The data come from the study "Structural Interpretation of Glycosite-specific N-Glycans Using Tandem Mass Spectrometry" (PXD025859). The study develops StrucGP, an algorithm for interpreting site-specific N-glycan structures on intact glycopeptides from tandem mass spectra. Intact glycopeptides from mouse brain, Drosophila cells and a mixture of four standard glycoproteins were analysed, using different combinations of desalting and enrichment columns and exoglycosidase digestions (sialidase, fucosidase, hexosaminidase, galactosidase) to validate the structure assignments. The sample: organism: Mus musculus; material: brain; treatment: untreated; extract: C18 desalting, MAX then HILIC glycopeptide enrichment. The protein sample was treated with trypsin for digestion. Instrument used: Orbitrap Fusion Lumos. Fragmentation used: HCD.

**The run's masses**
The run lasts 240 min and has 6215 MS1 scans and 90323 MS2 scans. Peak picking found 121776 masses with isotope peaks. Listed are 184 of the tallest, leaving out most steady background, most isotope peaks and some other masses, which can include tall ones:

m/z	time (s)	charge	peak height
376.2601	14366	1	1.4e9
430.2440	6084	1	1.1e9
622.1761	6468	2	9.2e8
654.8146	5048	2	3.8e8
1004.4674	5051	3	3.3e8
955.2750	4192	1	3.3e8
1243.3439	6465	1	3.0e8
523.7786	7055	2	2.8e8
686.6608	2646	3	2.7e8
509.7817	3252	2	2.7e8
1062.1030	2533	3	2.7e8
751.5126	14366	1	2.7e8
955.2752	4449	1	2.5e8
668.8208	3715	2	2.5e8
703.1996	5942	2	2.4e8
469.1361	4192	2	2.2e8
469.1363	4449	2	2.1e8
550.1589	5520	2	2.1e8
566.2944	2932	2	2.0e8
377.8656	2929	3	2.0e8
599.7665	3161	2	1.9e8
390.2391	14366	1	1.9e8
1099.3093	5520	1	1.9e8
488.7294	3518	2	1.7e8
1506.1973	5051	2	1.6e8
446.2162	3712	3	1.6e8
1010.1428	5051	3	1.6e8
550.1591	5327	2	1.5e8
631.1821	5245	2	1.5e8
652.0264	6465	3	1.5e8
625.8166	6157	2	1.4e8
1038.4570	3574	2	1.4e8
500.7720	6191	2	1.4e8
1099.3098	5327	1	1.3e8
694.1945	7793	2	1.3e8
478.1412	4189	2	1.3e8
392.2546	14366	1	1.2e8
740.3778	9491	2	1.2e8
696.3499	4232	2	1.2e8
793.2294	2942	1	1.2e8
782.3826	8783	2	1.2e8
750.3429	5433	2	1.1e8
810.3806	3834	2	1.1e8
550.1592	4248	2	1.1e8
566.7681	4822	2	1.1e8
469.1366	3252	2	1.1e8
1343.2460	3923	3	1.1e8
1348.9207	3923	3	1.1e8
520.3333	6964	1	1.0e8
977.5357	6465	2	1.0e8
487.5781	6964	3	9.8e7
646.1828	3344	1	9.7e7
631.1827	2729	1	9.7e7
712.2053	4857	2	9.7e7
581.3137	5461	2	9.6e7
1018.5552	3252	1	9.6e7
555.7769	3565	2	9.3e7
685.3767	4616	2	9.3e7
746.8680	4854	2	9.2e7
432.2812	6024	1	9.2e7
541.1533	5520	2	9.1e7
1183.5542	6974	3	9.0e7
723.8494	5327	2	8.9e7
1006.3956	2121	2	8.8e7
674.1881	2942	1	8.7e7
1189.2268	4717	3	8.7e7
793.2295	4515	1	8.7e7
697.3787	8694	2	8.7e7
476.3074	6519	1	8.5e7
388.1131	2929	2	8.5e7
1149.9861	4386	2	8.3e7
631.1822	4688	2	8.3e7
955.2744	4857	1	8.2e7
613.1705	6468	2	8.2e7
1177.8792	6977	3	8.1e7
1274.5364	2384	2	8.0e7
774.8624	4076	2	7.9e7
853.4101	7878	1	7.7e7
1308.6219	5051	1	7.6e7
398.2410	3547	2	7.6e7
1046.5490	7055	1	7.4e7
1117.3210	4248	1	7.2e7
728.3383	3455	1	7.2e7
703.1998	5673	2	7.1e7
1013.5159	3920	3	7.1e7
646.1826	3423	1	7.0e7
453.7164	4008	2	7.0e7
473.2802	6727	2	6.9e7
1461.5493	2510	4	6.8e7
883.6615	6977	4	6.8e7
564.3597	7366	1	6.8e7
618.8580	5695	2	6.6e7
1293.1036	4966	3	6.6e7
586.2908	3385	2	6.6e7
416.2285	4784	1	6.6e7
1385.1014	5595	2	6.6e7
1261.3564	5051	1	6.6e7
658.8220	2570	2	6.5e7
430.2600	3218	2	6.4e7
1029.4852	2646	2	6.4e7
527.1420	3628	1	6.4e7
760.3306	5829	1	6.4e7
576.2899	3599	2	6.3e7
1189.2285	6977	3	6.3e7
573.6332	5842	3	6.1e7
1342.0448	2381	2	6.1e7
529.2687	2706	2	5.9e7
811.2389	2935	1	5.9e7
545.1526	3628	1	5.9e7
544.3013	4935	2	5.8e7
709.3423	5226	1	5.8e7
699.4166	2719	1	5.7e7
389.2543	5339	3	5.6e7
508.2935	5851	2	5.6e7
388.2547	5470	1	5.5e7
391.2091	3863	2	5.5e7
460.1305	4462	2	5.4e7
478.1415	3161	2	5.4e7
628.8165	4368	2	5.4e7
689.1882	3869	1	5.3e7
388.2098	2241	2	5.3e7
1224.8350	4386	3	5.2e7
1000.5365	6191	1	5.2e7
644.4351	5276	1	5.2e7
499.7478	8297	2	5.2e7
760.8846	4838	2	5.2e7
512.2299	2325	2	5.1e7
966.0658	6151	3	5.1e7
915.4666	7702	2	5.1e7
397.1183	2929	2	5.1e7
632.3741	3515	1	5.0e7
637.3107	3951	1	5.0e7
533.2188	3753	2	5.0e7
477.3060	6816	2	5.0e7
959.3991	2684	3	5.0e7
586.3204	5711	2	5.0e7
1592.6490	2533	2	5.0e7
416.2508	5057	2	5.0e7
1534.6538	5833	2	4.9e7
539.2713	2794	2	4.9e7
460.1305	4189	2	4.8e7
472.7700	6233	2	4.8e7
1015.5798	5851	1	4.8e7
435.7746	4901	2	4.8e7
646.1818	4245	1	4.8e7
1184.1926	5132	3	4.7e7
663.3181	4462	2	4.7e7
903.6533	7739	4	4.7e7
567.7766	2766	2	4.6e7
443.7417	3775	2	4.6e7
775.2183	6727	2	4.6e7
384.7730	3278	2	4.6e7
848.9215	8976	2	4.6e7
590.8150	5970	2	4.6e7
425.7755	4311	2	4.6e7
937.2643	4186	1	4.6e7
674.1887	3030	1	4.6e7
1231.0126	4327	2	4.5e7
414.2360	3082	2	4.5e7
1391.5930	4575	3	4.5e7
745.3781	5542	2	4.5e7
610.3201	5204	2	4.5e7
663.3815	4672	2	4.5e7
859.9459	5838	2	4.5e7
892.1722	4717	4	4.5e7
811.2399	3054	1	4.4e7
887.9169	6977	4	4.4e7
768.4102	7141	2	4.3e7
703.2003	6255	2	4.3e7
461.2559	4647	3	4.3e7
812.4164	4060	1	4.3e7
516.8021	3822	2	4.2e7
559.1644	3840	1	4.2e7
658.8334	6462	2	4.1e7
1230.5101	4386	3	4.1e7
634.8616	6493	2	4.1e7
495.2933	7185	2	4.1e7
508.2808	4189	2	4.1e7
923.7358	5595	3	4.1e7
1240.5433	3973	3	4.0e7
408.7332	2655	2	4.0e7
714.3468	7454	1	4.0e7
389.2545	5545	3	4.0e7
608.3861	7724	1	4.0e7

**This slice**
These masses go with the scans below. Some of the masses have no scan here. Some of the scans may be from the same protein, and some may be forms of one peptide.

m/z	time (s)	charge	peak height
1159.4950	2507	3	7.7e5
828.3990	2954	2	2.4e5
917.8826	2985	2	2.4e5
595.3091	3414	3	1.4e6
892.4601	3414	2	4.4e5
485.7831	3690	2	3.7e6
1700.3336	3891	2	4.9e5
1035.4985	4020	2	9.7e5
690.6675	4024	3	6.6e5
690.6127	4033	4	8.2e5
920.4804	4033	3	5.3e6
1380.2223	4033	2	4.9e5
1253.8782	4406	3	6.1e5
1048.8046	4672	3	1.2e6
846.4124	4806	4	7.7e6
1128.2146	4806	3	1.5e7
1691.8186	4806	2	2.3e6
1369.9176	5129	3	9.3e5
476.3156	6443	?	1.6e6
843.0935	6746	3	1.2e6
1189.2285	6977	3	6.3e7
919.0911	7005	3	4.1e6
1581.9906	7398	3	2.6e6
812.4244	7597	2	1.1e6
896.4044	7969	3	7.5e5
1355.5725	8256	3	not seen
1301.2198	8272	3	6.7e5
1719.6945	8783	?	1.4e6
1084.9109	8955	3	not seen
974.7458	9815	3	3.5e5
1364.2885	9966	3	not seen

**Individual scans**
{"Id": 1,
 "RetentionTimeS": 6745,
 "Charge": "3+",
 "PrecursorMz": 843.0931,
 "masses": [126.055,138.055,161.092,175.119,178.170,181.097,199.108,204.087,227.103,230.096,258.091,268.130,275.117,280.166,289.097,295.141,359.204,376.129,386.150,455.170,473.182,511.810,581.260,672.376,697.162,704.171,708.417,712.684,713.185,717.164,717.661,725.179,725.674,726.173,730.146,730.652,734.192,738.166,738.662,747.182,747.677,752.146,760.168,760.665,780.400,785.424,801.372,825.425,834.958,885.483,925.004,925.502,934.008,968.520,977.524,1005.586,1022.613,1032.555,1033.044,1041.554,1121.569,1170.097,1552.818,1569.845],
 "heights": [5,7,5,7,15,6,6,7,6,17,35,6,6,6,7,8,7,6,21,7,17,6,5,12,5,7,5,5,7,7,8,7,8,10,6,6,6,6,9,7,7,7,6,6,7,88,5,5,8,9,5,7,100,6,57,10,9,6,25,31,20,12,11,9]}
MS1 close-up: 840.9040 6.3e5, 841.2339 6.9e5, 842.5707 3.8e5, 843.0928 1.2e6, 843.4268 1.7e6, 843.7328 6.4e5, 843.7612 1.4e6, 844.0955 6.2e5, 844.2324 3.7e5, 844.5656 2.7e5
Candidate: TSPC(+57.02)QSPTVPEYSAPSLPIRPSR
Match confidence: 0.99
From: Synaptojanin-1 (Synj1, Q8CHC4)
Explained peaks: 161.09 a2, 175.12 y1, 181.10 internal-PT-H2O, 199.11 internal-PT, 227.10 internal-PE, 230.10 internal-PC(+57.02)-CO, 258.09 internal-PC(+57.02), 268.13 b3-H2O, 289.10 internal-C(+57.02)Q, 359.20 y3, 376.13 internal-C(+57.02)QS, 386.15 internal-PC(+57.02)Q, 473.18 internal-SPC(+57.02)Q, 511.81 y9++, 672.38 y12++, 708.42 y6-NH3, 780.40 y21+++, 785.42 y14++, 834.96 y15++, 885.48 y16++, 925.00 y17-H2O++, 925.50 y17-NH3++, 934.01 y17++, 968.52 y18-H2O++, 977.52 y18++, 1005.59 y9-NH3, 1022.61 y9, 1032.56 y19-H2O++, 1033.04 y19-NH3++, 1041.55 y19++, 1121.57 y20++, 1170.10 y21++, 1552.82 y14-NH3, 1569.85 y14

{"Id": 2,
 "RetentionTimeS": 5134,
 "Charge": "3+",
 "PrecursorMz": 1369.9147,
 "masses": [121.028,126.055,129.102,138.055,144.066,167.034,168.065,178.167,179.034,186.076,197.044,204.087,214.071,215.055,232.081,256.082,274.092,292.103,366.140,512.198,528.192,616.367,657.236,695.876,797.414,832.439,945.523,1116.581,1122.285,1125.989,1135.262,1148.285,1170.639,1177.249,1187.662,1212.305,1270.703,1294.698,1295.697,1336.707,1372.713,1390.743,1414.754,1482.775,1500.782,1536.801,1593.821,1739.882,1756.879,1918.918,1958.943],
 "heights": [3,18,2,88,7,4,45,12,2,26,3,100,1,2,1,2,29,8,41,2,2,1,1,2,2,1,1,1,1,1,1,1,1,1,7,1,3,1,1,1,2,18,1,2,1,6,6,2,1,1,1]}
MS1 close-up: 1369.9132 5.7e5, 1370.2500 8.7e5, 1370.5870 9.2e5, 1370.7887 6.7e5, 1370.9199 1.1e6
Candidate: KN(+2919.04)ITDLVEGAK via the M+1 peak
Match confidence: 0.90
From: Choline transporter-like protein 2 (Slc44a2, Q8BY89)
Explained peaks: 129.10 y1-H2O, 138.06 HexNAc fragment, 144.07 HexNAc fragment, 168.07 HexNAc-2H2O, 186.08 HexNAc-H2O, 204.09 HexNAc, 274.09 NeuAc-H2O, 292.10 NeuAc, 366.14 HexHexNAc, 512.20 HexHexNAcFuc, 528.19 Hex2HexNAc, 616.37 y6, 657.24 HexHexNAcNeuAc, 695.88 Y1++, 797.41 Y2++, 832.44 y8, 945.52 y9, 1187.66 Y0, 1390.74 Y1, 1536.80 Y1+Fuc, 1593.82 Y2, 1739.88 Y2+Fuc

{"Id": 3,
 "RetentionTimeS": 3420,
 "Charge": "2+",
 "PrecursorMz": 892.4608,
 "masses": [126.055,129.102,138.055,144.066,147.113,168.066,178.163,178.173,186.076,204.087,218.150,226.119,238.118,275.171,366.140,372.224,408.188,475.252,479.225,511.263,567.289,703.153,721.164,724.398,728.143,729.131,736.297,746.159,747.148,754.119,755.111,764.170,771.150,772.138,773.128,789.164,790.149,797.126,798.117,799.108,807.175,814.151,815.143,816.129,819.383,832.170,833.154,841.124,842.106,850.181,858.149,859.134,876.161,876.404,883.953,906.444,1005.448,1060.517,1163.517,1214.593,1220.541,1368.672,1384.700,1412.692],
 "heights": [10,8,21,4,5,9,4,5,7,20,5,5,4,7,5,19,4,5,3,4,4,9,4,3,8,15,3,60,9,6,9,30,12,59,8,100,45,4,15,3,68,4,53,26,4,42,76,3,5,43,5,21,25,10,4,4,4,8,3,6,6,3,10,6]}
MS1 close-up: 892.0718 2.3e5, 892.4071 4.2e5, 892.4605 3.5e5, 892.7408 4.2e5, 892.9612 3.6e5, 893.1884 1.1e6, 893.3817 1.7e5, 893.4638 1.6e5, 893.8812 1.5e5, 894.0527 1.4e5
Candidate: EAGPRPPGSGPGPGPTPGAK
Match confidence: 0.90
From: Protein bassoon (Bsn, O88737)
Explained peaks: 129.10 y1-H2O, 147.11 y1, 218.15 y2, 275.17 y3, 372.22 y4, 511.26 b5, 724.40 y8, 883.95 precursor-NH3++, 906.44 b10, 1060.52 b12, 1214.59 b14, 1384.70 a16, 1412.69 b16

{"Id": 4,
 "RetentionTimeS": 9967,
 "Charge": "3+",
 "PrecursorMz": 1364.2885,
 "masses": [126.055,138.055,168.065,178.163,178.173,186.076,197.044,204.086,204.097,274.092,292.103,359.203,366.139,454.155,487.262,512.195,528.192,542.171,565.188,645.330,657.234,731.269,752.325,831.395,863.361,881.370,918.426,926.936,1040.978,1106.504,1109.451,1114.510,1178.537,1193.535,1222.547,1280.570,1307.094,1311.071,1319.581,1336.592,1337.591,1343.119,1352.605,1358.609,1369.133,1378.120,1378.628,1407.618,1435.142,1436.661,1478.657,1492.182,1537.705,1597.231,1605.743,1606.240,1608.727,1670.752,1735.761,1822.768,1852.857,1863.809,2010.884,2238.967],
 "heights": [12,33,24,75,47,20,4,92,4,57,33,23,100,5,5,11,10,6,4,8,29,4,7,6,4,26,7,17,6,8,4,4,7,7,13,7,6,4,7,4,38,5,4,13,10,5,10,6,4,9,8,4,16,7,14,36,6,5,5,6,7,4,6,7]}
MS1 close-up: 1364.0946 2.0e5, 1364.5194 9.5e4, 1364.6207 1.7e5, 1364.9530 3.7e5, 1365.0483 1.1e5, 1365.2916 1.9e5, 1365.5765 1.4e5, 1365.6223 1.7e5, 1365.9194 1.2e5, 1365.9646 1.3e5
Candidate: MYTDIQEPMLNAAQEQFGGNPFATVGSSSTSGEGTQPSR
Match confidence: 0.99
From: Ubiquilin-2 (Ubqln2, Q9QZM0)
Explained peaks: 359.20 y3, 487.26 y4, 645.33 y6, 752.33 b6, 831.40 y8, 863.36 b7-H2O, 881.37 b7, 918.43 y9, 926.94 y19++, 1040.98 y22++, 1106.50 y11, 1109.45 b9, 1114.51 y23++, 1178.54 y24++, 1193.54 y12, 1222.55 b10, 1280.57 y13, 1307.09 y26++, 1336.59 b11, 1337.59 y14, 1358.61 precursor-NH3+++, 1369.13 y28-H2O++, 1378.12 y28++, 1378.63 y28++ iso1, 1407.62 b12, 1435.14 y29++, 1436.66 y15, 1478.66 b13, 1537.71 y16, 1597.23 y32-NH3++, 1605.74 y32++, 1606.24 y32++ iso1, 1608.73 y17, 1735.76 b15, 1852.86 y19, 1863.81 b16, 2010.88 b17, 2238.97 b20

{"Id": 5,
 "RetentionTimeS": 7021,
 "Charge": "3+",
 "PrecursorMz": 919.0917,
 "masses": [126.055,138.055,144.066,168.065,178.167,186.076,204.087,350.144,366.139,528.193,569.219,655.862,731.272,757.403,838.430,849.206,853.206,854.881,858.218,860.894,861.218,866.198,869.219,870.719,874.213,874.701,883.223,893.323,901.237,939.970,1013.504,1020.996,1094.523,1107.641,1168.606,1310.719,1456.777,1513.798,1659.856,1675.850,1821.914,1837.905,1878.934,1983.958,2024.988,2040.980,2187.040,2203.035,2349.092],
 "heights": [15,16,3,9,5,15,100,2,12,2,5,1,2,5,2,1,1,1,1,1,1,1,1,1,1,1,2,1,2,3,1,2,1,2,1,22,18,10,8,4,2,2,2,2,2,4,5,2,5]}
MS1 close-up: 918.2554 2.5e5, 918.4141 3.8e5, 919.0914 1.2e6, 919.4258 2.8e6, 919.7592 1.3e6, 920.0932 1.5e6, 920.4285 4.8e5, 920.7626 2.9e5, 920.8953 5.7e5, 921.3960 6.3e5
Candidate: no peptide assigned

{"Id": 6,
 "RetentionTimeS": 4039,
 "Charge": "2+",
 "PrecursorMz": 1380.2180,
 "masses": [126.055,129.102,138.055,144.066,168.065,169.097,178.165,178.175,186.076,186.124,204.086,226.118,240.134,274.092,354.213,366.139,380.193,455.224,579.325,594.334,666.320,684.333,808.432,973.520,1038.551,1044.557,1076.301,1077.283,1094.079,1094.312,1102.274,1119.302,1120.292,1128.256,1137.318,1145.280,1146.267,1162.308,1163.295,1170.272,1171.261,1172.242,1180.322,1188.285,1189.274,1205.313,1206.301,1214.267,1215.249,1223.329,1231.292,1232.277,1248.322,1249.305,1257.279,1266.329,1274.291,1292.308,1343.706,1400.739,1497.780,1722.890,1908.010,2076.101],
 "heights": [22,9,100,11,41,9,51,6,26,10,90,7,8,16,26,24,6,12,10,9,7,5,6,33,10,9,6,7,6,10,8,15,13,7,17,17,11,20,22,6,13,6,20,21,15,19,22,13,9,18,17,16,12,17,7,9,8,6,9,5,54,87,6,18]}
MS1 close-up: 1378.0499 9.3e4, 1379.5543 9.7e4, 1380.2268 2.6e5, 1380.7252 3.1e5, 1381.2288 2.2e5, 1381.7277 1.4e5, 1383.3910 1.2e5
Candidate: GTAPAASQPAGKPQPGPTTAPGPQPAGPPR
Match confidence: 0.90
From: Protein bassoon (Bsn, O88737)
Explained peaks: 226.12 internal-PAG, 240.13 internal-APA, 354.21 internal-KPQ, 380.19 b5-H2O, 455.22 internal-PAASQ, 579.33 internal-PAGKPQ, 594.33 y6, 666.32 b8-H2O, 684.33 b8, 973.52 y10, 1038.55 y22++, 1044.56 y11, 1343.71 y14, 1400.74 y15, 1497.78 y16, 1722.89 y18, 1908.01 y20, 2076.10 y22

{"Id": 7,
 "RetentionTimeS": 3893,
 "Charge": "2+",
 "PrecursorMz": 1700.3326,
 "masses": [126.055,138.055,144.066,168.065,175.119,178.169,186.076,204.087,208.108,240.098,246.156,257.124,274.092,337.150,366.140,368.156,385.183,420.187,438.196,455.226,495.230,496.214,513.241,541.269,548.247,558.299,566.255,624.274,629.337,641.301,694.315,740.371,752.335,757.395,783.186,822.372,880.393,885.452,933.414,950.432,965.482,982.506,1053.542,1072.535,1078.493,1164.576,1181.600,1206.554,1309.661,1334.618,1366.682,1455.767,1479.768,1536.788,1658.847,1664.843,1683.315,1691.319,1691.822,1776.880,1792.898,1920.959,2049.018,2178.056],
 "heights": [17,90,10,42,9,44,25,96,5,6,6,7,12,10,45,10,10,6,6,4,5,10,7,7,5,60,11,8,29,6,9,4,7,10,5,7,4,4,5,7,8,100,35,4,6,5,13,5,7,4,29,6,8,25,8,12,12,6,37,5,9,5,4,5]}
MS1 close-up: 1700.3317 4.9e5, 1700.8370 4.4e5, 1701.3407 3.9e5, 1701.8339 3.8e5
Candidate: QPQTQQQQQQQQQQQGLGQQAPQQAPSQAR
Match confidence: 0.99
From: Protein bassoon (Bsn, O88737)
Explained peaks: 175.12 y1, 208.11 b2-H2O, 246.16 y2, 257.12 internal-QQ, 337.15 b3-NH3, 385.18 internal-QQQ, 438.20 b4-NH3, 455.23 b4, 513.24 internal-QQQQ, 541.27 y5-NH3, 558.30 y5, 566.26 b5-NH3, 629.34 y6, 694.32 b6-NH3, 740.37 y7-NH3, 757.40 y7, 822.37 b7-NH3, 885.45 y8, 950.43 b8-NH3, 965.48 y9-NH3, 982.51 y9, 1053.54 y10, 1078.49 b9-NH3, 1164.58 y11-NH3, 1181.60 y11, 1206.55 b10-NH3, 1309.66 y12, 1334.62 b11-NH3, 1366.68 y13, 1479.77 y14, 1536.79 y15, 1664.84 y16, 1691.32 precursor-H2O++, 1691.82 precursor-NH3++, 1792.90 y17, 1920.96 y18, 2049.02 y19

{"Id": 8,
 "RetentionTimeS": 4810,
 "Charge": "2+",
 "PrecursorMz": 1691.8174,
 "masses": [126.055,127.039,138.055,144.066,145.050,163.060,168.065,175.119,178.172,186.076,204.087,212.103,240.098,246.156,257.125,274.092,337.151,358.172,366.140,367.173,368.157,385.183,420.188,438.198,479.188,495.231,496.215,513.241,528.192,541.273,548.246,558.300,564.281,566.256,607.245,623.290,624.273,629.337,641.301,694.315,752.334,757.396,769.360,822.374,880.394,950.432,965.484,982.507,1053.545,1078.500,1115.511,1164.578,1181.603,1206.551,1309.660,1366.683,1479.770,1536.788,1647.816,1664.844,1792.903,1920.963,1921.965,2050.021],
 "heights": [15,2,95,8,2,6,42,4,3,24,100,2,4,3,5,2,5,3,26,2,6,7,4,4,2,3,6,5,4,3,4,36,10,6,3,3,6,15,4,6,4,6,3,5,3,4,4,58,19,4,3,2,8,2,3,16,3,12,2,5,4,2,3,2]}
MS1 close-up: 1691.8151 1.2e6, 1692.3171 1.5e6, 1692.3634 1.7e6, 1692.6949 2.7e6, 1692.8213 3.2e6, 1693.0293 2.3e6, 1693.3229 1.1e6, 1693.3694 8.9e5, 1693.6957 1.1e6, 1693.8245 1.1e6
Relative to scan 7, the neutral mass is about 17.03 Da lighter. The peaks in common include that scan's y11, y12, y13, y14, y15, y16, y17 and y18. Shifted by that mass: that scan's b4 to 438.20.
Candidate: (-17.03)-QPQTQQQQQQQQQQQGLGQQAPQQAPSQAR
Match confidence: 0.99
From: Protein bassoon (Bsn, O88737)
Explained peaks: 175.12 y1, 246.16 y2, 337.15 b3, 358.17 internal-QTQ, 385.18 internal-QQQ, 420.19 b4-H2O, 438.20 b4, 513.24 internal-QQQQ, 541.27 y5-NH3, 548.25 b5-H2O, 558.30 y5, 566.26 b5, 629.34 y6, 694.32 b6, 757.40 y7, 822.37 b7, 950.43 b8, 965.48 y9-NH3, 982.51 y9, 1053.55 y10, 1078.50 b9, 1164.58 y11-NH3, 1181.60 y11, 1206.55 b10, 1309.66 y12, 1366.68 y13, 1479.77 y14, 1536.79 y15, 1647.82 y16-NH3, 1664.84 y16, 1792.90 y17, 1920.96 y18, 1921.97 y18 iso1

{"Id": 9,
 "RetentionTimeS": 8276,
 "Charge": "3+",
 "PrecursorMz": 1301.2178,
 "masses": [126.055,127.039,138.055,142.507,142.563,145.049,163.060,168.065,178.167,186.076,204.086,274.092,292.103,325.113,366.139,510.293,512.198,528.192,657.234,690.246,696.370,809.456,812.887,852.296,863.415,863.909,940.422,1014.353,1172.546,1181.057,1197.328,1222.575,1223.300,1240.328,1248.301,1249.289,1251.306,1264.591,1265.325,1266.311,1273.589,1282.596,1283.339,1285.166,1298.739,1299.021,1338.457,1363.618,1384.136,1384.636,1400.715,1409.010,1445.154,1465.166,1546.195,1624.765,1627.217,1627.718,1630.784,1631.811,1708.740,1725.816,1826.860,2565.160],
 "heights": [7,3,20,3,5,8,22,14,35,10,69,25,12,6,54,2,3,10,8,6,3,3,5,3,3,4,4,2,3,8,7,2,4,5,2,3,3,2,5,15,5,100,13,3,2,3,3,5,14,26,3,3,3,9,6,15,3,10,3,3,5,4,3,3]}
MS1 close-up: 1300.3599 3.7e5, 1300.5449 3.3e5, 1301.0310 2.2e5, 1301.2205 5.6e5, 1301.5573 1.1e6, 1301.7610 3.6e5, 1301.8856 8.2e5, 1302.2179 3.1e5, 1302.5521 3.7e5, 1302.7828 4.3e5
Candidate: YNGSLTTPNC(+57.02)DETVIWTVYK plus an N-glycan near 1541 Da; its composition is open
Match confidence: 0.90
From: Carbonic anhydrase 4 (Ca4, Q64444)
Explained peaks: 138.06 HexNAc fragment, 168.07 HexNAc-2H2O, 186.08 HexNAc-H2O, 204.09 HexNAc, 366.14 HexHexNAc, 510.29 y4, 528.19 Hex2HexNAc, 696.37 y5, 809.46 y6, 812.89 y13++, 863.42 y14++, 863.91 y14++ iso1, 1181.06 Y0++, 1282.60 Y1++, 1384.14 Y2++, 1384.64 Y2++ iso1, 1465.17 Y3++, 1546.20 Y4++, 1624.77 y13, 1627.22 Y5++, 1627.72 Y5++ iso1, 1725.82 y14, 1826.86 y15

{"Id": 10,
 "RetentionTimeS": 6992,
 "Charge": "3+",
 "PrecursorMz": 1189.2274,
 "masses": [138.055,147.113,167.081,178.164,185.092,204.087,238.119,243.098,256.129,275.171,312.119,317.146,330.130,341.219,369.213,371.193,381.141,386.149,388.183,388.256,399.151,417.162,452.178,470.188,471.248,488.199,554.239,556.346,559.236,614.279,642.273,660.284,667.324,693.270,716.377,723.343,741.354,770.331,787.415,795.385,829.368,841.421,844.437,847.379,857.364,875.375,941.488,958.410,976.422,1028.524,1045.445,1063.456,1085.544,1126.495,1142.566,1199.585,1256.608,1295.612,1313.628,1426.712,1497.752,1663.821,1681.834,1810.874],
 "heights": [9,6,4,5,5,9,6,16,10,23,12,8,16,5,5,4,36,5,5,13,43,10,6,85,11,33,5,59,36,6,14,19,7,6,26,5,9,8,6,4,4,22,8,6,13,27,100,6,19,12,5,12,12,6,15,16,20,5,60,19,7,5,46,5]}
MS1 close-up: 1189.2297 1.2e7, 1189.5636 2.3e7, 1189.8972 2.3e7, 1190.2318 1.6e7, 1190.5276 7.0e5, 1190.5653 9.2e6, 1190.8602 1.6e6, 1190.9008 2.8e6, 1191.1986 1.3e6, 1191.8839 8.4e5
Candidate: no peptide assigned

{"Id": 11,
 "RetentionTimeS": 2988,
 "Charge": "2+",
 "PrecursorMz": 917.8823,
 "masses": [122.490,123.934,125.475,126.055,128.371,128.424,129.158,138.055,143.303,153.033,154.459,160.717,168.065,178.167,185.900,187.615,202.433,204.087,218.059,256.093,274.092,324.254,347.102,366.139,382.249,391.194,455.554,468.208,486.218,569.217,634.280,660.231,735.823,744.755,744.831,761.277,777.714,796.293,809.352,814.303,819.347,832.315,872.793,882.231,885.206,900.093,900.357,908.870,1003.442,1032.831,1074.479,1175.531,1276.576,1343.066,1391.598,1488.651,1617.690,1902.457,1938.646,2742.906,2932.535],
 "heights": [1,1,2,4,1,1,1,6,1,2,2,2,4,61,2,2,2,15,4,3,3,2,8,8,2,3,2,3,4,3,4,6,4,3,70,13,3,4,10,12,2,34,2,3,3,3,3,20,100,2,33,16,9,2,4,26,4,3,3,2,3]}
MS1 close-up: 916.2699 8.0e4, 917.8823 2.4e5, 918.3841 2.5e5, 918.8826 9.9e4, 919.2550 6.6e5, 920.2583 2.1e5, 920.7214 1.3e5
Candidate: GC(+57.02)EPDTTAPSGQNESER
Match confidence: 0.99
From: Voltage-dependent R-type calcium channel subunit alpha-1E (Cacna1e, Q61290)
Explained peaks: 218.06 b2, 347.10 b3, 391.19 y3, 486.22 internal-PDTTA, 634.28 y5, 660.23 b6, 735.82 y14-H2O++, 744.83 y14++, 761.28 b7, 809.35 y15++, 814.30 b8-H2O, 819.35 y7, 832.32 b8, 908.87 precursor-H2O++, 1003.44 y9, 1074.48 y10, 1175.53 y11, 1276.58 y12, 1391.60 y13, 1488.65 y14, 1617.69 y15

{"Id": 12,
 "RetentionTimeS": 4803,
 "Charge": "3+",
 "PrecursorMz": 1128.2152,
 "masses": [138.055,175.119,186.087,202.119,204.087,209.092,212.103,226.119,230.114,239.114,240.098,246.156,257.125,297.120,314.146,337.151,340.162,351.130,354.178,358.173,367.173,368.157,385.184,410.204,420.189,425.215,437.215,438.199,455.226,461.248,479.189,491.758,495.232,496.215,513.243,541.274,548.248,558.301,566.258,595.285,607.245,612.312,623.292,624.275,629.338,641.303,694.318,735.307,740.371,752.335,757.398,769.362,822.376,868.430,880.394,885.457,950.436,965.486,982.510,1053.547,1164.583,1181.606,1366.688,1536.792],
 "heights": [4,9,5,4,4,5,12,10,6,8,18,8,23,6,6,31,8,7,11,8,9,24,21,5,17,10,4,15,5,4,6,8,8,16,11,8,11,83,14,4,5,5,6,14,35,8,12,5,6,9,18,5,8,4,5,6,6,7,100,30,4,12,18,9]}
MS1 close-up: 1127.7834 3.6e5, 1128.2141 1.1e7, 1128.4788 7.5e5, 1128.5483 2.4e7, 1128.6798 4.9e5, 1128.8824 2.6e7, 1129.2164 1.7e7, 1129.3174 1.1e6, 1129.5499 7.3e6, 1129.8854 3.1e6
Same neutral mass as scan 8, at another charge and at about the same time. Shared peaks include scan 8's y5, y6, y7, y9, y10, y11, y13 and y15.
Candidate: (-17.03)-QPQTQQQQQQQQQQQGLGQQAPQQAPSQAR
Match confidence: 0.99
From: Protein bassoon (Bsn, O88737)
Explained peaks: 175.12 y1, 186.09 internal-QG, 202.12 internal-QT-CO, 209.09 b2, 212.10 internal-QT-H2O, 226.12 internal-PQ, 230.11 internal-QT, 246.16 y2, 257.13 internal-QQ, 314.15 internal-QQG, 337.15 b3, 340.16 internal-QTQ-H2O, 354.18 internal-PQQ, 358.17 internal-QTQ, 385.18 internal-QQQ, 410.20 a4, 420.19 b4-H2O, 425.22 internal-QQAP, 438.20 b4, 455.23 internal-PQTQ, 461.25 y4, 491.76 y9++, 513.24 internal-QQQQ, 541.27 y5-NH3, 548.25 b5-H2O, 558.30 y5, 566.26 b5, 612.31 y6-NH3, 629.34 y6, 694.32 b6, 740.37 y7-NH3, 757.40 y7, 822.38 b7, 868.43 y8-NH3, 885.46 y8, 950.44 b8, 965.49 y9-NH3, 982.51 y9, 1053.55 y10, 1164.58 y11-NH3, 1181.61 y11, 1366.69 y13, 1536.79 y15

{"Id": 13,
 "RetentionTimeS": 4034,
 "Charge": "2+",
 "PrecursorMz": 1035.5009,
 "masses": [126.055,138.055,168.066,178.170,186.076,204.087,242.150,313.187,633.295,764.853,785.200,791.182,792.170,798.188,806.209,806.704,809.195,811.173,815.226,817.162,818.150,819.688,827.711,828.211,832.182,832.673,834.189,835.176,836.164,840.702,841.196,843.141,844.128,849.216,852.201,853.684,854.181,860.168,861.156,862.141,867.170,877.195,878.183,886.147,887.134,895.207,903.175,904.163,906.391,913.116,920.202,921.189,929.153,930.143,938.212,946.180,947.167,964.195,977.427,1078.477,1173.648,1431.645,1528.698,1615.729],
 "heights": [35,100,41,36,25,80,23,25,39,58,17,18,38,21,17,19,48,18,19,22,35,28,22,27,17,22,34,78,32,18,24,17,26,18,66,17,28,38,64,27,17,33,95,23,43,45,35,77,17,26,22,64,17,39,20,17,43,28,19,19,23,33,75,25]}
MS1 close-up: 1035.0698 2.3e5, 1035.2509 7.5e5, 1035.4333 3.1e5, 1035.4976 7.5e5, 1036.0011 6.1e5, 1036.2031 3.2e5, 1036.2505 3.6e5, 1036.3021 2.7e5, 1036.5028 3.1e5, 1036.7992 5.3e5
Candidate: IQAAASPPANATAASDTNAGDR
Match confidence: 0.90
From: Glycogen synthase kinase-3 beta (Gsk3b, Q9WV60)
Explained peaks: 242.15 b2, 313.19 b3, 633.30 y6, 764.85 y16++, 906.39 y9, 977.43 y10, 1078.48 y11, 1431.65 y15, 1528.70 y16, 1615.73 y17

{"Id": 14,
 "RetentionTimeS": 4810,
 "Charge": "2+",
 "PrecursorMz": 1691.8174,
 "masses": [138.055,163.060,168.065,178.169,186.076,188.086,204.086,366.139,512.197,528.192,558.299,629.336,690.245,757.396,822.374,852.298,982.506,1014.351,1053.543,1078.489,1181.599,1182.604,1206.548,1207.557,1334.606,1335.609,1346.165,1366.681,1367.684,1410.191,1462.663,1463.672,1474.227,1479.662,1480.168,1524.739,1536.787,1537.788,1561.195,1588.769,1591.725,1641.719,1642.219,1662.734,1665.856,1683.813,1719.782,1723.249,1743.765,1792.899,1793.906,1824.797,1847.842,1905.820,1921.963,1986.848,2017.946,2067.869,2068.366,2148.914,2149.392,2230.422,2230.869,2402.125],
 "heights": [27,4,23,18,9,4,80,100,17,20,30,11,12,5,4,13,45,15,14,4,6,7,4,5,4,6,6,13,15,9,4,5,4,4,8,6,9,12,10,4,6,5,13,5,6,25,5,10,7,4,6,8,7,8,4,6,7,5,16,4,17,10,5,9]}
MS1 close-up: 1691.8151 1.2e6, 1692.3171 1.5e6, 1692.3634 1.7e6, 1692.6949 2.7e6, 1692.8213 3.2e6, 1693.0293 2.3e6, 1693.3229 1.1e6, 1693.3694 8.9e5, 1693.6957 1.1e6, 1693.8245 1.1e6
Same precursor as scan 8 and at about the same time. Shared peaks include scan 8's y6, y7, y9, y10, y11, y13, y15 and y17.
Candidate: (-17.03)-QPQTQQQQQQQQQQQGLGQQAPQQAPSQAR
Match confidence: 0.90
From: Protein bassoon (Bsn, O88737)
Explained peaks: 558.30 y5, 629.34 y6, 757.40 y7, 822.37 b7, 982.51 y9, 1053.54 y10, 1078.49 b9, 1181.60 y11, 1182.60 y11 iso1, 1206.55 b10, 1207.56 b10 iso1, 1334.61 b11, 1335.61 b11 iso1, 1366.68 y13, 1367.68 y13 iso1, 1462.66 b12, 1463.67 b12 iso1, 1536.79 y15, 1537.79 y15 iso1, 1792.90 y17, 1793.91 y17 iso1

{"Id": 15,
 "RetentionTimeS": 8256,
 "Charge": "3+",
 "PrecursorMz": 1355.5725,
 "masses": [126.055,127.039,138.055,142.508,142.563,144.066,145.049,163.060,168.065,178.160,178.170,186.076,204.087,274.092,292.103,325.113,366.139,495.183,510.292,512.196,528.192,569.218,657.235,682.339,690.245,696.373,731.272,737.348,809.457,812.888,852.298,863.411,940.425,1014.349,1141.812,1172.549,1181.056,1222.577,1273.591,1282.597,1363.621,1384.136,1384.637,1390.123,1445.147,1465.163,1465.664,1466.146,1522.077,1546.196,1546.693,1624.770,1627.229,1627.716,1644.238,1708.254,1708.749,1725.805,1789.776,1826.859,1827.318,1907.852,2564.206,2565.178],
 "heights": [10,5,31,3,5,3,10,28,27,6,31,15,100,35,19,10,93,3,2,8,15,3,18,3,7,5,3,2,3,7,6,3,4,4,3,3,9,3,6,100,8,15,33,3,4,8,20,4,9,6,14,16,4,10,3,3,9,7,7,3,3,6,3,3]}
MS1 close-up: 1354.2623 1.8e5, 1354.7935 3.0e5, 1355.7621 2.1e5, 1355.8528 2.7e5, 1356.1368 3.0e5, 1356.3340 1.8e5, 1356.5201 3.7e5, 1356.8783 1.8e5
Candidate: YNGSLTTPNC(+57.02)DETVIWTVYK, glycosylated (about 1703 Da of glycan, composition uncertain), taking the precursor as the M+1 isotope peak
Match confidence: 0.90
From: Carbonic anhydrase 4 (Ca4, Q64444)
Explained peaks: 138.06 HexNAc fragment, 144.07 HexNAc fragment, 168.07 HexNAc-2H2O, 186.08 HexNAc-H2O, 204.09 HexNAc, 366.14 HexHexNAc, 510.29 y4, 528.19 Hex2HexNAc, 696.37 y5, 737.35 b7, 809.46 y6, 812.89 y13++, 863.41 y14++, 1181.06 Y0++, 1282.60 Y1++, 1384.14 Y2++, 1384.64 Y2++ iso1, 1465.16 Y3++, 1465.66 Y3++ iso1, 1546.20 Y4++, 1546.69 Y4++ iso1, 1624.77 y13, 1627.23 Y5++, 1627.72 Y5++ iso1, 1725.81 y14, 1826.86 y15, 2564.21 Y1

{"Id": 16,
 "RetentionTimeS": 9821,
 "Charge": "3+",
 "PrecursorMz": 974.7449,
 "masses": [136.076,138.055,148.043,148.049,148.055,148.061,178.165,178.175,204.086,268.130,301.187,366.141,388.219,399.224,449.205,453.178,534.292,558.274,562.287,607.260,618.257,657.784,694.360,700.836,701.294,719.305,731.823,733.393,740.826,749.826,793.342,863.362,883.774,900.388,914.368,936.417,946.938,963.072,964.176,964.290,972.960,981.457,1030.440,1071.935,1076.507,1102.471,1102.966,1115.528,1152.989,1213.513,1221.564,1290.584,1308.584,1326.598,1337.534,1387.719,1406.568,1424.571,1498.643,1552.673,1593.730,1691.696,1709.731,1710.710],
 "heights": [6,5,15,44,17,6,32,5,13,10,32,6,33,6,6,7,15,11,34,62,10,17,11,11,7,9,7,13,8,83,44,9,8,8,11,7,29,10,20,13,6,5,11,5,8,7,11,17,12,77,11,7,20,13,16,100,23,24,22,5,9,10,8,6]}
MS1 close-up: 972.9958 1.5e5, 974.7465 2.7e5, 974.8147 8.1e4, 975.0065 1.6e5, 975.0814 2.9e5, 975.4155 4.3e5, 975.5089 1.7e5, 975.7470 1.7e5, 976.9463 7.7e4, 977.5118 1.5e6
Candidate: GYSYFTGSS(+79.97)PPLSPSTPSES(+79.97)PTFSPGK
Match confidence: 0.95
From: Protein bassoon (Bsn, O88737)
Explained peaks: 136.08 Imm-Y, 301.19 y3, 388.22 y4, 453.18 b4-H2O, 558.27 y11-H3PO4++, 607.26 y11++, 618.26 b5, 657.78 y12++, 700.84 y14-H3PO4++, 701.29 y13++, 719.31 b6, 733.39 y7, 740.83 y14-H2O++, 749.83 y14++, 793.34 y15++, 863.36 b8, 900.39 y8, 946.94 y18++, 981.46 y19-H3PO4++, 1030.44 y19++, 1102.47 y21++, 1102.97 y21++ iso1, 1115.53 y11-H3PO4, 1152.99 y22++, 1213.51 y11, 1326.60 b13-H3PO4, 1337.53 b12, 1406.57 b13-H2O, 1424.57 b13, 1498.64 y14, 1691.70 b16-H2O, 1709.73 b16

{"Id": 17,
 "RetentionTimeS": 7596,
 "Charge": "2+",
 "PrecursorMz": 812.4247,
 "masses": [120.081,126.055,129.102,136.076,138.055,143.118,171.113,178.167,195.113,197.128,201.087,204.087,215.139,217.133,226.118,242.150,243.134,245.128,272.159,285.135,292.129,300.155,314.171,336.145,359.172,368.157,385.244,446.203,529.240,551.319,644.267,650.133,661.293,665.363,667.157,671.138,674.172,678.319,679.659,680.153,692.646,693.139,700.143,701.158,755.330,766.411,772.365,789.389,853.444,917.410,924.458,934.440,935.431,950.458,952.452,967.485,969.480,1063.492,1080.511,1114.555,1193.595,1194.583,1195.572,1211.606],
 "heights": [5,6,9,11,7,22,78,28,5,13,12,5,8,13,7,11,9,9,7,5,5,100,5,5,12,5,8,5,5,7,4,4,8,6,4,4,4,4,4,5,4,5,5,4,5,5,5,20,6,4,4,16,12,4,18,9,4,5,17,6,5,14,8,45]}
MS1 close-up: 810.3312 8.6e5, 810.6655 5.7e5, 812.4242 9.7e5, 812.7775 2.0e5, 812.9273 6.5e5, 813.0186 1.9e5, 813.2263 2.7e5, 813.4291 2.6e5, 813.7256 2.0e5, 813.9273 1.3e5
Candidate: VAEIPFNSTNKYQL
Match confidence: 0.99
From: Sodium/potassium-transporting ATPase subunit alpha-3 (Atp1a3, Q6PIC6) (or a close relative)
Explained peaks: 120.08 Imm-F, 136.08 Imm-Y, 143.12 a2, 171.11 b2, 201.09 internal-AE, 217.13 internal-PF-CO, 242.15 y2-H2O, 243.13 y2-NH3, 245.13 internal-PF, 272.16 a3, 292.13 internal-YQ, 300.16 b3, 314.17 internal-AEI, 359.17 internal-PFN, 446.20 internal-PFNS, 551.32 y4, 661.29 internal-PFNSTN, 665.36 y5, 766.41 y6, 853.44 y7, 950.46 y8-NH3, 967.49 y8, 1114.56 y9, 1193.60 y10-H2O, 1194.58 y10-NH3, 1211.61 y10

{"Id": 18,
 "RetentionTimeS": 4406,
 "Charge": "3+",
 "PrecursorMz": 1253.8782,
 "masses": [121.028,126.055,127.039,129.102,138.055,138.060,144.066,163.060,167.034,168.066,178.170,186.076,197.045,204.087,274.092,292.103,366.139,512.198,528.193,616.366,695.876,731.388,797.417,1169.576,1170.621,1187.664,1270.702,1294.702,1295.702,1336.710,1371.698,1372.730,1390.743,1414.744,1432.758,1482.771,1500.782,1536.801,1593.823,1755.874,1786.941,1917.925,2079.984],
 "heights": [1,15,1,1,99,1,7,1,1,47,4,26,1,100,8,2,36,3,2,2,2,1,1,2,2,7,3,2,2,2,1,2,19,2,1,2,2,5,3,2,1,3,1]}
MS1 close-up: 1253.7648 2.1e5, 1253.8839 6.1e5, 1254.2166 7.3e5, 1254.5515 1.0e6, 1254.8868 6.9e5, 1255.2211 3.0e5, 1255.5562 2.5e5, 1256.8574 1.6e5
Candidate: KNITDLVEGAK carrying about 2571 Da of N-glycan of unsettled composition, taking the precursor as the M+1 isotope peak
Match confidence: 0.90
From: Choline transporter-like protein 2 (Slc44a2, Q8BY89)
Explained peaks: 129.10 y1-H2O, 138.06 HexNAc fragment, 144.07 HexNAc fragment, 168.07 HexNAc-2H2O, 186.08 HexNAc-H2O, 204.09 HexNAc, 274.09 NeuAc-H2O, 292.10 NeuAc, 366.14 HexHexNAc, 512.20 HexHexNAcFuc, 528.19 Hex2HexNAc, 616.37 y6, 695.88 Y1++, 731.39 y7, 797.42 Y2++, 1187.66 Y0, 1390.74 Y1, 1536.80 Y1+Fuc, 1593.82 Y2, 1755.87 Y3, 1917.93 Y4, 2079.98 Y5

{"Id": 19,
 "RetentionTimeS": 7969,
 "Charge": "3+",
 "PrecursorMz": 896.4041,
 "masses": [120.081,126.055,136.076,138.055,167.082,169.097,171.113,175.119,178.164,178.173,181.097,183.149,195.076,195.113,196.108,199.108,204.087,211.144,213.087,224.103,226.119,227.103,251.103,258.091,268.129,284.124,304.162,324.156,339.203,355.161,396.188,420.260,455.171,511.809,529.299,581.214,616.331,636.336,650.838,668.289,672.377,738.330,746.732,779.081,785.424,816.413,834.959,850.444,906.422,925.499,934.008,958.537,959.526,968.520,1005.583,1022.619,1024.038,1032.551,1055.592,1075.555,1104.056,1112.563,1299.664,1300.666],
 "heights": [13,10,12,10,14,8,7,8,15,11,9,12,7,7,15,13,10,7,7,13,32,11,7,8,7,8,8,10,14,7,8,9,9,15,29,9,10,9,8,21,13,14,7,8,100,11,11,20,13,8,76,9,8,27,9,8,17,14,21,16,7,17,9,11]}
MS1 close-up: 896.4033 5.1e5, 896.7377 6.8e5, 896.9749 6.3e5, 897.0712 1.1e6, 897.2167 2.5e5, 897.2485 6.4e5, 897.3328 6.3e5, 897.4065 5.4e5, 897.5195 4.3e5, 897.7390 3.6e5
Relative to scan 1, this peptide measures about 159.93 Da heavier. Recurring here: that scan's y1, y9, y9++, y12++, y14++, y15++ and y17++.
Candidate: TS(+79.97)PC(+57.02)QS(+79.97)PTVPEYSAPSLPIRPSR
Match confidence: 0.75
Not ruled out: T(+79.97)SPC(+57.02)QS(+79.97)PTVPEYSAPSLPIRPSR (0.15)
Same sequence; the site is what is uncertain.
From: Synaptojanin-1 (Synj1, Q8CHC4)
Explained peaks (top candidate): 136.08 Imm-Y, 175.12 y1, 268.13 b3-H3PO4, 511.81 y9++, 672.38 y12++, 785.42 y14++, 834.96 y15++, 925.50 y17-NH3++, 934.01 y17++, 968.52 y18-H3PO4++, 1005.58 y9-NH3, 1022.62 y9, 1032.55 y19-H3PO4++, 1112.56 y20-H3PO4++

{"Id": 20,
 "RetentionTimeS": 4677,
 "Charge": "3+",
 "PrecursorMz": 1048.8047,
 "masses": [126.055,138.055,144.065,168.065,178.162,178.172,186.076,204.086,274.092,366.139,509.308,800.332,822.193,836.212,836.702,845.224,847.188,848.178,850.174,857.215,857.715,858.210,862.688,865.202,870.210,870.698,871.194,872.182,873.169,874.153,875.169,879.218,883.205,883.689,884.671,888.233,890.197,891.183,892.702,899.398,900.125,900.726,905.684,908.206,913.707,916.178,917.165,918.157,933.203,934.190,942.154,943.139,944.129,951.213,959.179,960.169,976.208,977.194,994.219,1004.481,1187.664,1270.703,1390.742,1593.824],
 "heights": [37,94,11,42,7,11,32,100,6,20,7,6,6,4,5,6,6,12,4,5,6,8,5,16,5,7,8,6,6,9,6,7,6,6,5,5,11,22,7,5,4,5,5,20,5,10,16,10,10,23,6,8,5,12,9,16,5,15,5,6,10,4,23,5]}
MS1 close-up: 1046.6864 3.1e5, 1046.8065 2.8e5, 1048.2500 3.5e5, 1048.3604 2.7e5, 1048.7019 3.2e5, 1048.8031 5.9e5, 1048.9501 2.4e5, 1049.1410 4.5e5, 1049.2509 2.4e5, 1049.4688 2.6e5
Candidate: none found

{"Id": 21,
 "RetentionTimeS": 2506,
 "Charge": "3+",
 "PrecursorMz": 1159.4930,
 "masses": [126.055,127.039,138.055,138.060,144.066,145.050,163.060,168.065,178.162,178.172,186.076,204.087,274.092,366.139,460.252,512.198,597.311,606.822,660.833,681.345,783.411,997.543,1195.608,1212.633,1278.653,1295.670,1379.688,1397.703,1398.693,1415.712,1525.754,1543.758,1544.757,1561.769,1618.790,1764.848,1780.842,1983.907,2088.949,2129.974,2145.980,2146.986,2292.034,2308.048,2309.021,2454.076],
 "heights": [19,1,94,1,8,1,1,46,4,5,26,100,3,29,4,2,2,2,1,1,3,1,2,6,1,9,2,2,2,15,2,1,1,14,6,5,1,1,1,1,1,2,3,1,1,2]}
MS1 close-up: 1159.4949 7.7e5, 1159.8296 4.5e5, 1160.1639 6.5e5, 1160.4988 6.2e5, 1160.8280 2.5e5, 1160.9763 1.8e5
Candidate: NTTISVHPSTR, glycosylated (about 2264 Da of glycan, composition uncertain)
Match confidence: 0.90
From: Vascular cell adhesion protein 1 (Vcam1, P29533)
Explained peaks: 138.06 HexNAc fragment, 144.07 HexNAc fragment, 168.07 HexNAc-2H2O, 186.08 HexNAc-H2O, 204.09 HexNAc, 366.14 HexHexNAc, 460.25 y4, 512.20 HexHexNAcFuc, 597.31 y5, 606.82 Y0++, 783.41 y7, 997.54 y9, 1212.63 Y0, 1415.71 Y1, 1561.77 Y1+Fuc, 1618.79 Y2, 1764.85 Y2+Fuc, 1780.84 Y3

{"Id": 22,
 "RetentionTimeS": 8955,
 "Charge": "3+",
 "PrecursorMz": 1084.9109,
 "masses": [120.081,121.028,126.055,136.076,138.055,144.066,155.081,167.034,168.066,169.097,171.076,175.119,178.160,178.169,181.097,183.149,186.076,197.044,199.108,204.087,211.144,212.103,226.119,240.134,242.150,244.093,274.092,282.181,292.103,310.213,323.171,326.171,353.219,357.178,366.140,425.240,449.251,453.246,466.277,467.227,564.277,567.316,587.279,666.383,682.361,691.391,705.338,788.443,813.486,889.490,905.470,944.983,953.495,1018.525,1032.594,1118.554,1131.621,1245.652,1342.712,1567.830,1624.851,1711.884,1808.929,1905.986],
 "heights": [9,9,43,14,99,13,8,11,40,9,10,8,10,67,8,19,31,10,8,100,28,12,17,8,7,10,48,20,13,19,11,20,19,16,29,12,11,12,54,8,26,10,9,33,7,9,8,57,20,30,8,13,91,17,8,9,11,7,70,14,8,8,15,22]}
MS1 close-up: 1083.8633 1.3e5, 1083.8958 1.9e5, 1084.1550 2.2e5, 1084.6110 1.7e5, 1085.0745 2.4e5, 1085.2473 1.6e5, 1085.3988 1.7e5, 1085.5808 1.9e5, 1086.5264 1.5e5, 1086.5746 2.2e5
Candidate: LQDPLVPIAAPTMPPSGPQPNLETPPQPPPR
Match confidence: 0.99
From: Synaptojanin-1 (Synj1, Q8CHC4)
Explained peaks: 175.12 y1, 240.13 internal-AAP, 242.15 b2, 282.18 internal-PIA, 310.21 internal-PLV, 323.17 internal-PQP, 326.17 internal-DPL, 353.22 internal-PIAA, 357.18 b3, 425.24 internal-DPLV, 449.25 y4-NH3, 453.25 internal-QPNL, 466.28 y4, 467.23 internal-PSGPQ, 564.28 internal-PPSGPQ, 567.32 b5, 666.38 b6, 691.39 y6, 788.44 y7, 889.49 y8, 944.98 y18-NH3++, 953.50 y18++, 1018.53 y9, 1131.62 y10, 1245.65 y11, 1342.71 y12, 1567.83 y14, 1624.85 y15, 1711.88 y16, 1808.93 y17, 1905.99 y18

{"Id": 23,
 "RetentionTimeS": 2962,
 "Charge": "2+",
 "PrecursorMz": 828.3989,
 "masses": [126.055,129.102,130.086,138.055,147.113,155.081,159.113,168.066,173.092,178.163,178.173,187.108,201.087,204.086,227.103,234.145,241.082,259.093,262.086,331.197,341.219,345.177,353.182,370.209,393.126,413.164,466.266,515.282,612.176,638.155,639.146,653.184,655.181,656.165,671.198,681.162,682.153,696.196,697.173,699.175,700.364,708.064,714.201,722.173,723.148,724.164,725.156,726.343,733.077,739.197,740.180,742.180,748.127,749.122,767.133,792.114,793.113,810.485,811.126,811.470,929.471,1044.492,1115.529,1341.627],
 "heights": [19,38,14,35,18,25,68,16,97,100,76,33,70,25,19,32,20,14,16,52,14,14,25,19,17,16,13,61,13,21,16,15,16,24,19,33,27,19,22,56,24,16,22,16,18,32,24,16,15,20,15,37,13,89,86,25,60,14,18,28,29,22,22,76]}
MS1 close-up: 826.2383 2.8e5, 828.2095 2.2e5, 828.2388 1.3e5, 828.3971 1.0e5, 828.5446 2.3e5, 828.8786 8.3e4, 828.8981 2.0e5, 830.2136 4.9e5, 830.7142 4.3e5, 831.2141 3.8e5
Candidate: SVQPEADTQGQPSPSK
Match confidence: 0.99
From: Protein bassoon (Bsn, O88737)
Explained peaks: 129.10 y1-H2O, 130.09 y1-NH3, 147.11 y1, 159.11 a2, 187.11 b2, 234.15 y2, 331.20 y3, 413.16 internal-PEAD, 515.28 y5, 700.36 y7, 726.34 y14-H2O++, 929.47 y9, 1044.49 y10, 1115.53 y11, 1341.63 y13

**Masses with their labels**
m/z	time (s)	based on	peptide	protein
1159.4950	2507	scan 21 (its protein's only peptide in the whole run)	NTTISVHPSTR, glycosylated (about 2264 Da of glycan, composition uncertain)	Vcam1 (rests on one peptide)
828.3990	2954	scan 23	SVQPEADTQGQPSPSK	Bsn
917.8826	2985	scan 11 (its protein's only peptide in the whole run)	GC(+57.02)EPDTTAPSGQNESER	Cacna1e (rests on one peptide)
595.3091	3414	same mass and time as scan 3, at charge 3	EAGPRPPGSGPGPGPTPGAK	Bsn
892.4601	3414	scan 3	EAGPRPPGSGPGPGPTPGAK	Bsn
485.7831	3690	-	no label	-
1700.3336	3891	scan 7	QPQTQQQQQQQQQQQGLGQQAPQQAPSQAR	Bsn
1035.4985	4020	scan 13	IQAAASPPANATAASDTNAGDR	Gsk3b
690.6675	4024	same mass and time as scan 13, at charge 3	IQAAASPPANATAASDTNAGDR	Gsk3b
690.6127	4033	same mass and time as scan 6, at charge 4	GTAPAASQPAGKPQPGPTTAPGPQPAGPPR	Bsn
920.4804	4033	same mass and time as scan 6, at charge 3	GTAPAASQPAGKPQPGPTTAPGPQPAGPPR	Bsn
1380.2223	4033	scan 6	GTAPAASQPAGKPQPGPTTAPGPQPAGPPR	Bsn
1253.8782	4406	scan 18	KNITDLVEGAK with an N-glycan of about 2571 Da, composition not settled, taking the precursor as the M+1 isotope peak	Slc44a2
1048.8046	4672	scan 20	no label	-
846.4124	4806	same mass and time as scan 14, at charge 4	(-17.03)-QPQTQQQQQQQQQQQGLGQQAPQQAPSQAR	Bsn
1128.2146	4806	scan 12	(-17.03)-QPQTQQQQQQQQQQQGLGQQAPQQAPSQAR	Bsn
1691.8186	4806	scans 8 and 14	(-17.03)-QPQTQQQQQQQQQQQGLGQQAPQQAPSQAR	Bsn
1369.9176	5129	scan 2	KN(+2919.04)ITDLVEGAK via the M+1 peak	Slc44a2
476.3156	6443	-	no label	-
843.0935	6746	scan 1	TSPC(+57.02)QSPTVPEYSAPSLPIRPSR	Synj1
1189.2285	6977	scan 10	no label	-
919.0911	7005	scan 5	no label	-
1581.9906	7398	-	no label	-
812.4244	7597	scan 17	VAEIPFNSTNKYQL	Atp1a3 (or a close relative)
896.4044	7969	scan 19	TS(+79.97)PC(+57.02)QS(+79.97)PTVPEYSAPSLPIRPSR (site uncertain)	Synj1
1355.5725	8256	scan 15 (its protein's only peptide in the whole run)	YNGSLTTPNC(+57.02)DETVIWTVYK plus an N-glycan near 1703 Da; its composition is open, taking the precursor as the M+1 isotope peak	Ca4 (rests on one peptide)
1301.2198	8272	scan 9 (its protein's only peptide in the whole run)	YNGSLTTPNC(+57.02)DETVIWTVYK with an N-glycan of about 1541 Da, composition not settled	Ca4 (rests on one peptide)
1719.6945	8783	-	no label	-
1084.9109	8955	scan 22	LQDPLVPIAAPTMPPSGPQPNLETPPQPPPR	Synj1
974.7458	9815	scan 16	GYSYFTGSS(+79.97)PPLSPSTPSES(+79.97)PTFSPGK	Bsn
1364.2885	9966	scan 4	MYTDIQEPMLNAAQEQFGGNPFATVGSSSTSGEGTQPSR	Ubqln2

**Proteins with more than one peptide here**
- Scans 1, 19 and 22: 2 peptides of Synaptojanin-1 (Synj1, Q8CHC4). These scans cover residues 1048-1070 and 1257-1287 of its 1574 residues.
- Scans 3, 6, 7, 8, 12, 14, 16 and 23: 5 peptides of Protein bassoon (Bsn, O88737). These scans cover residues 364-379, 392-411, 1474-1500, 3784-3813 and 3824-3853 of its 3942 residues.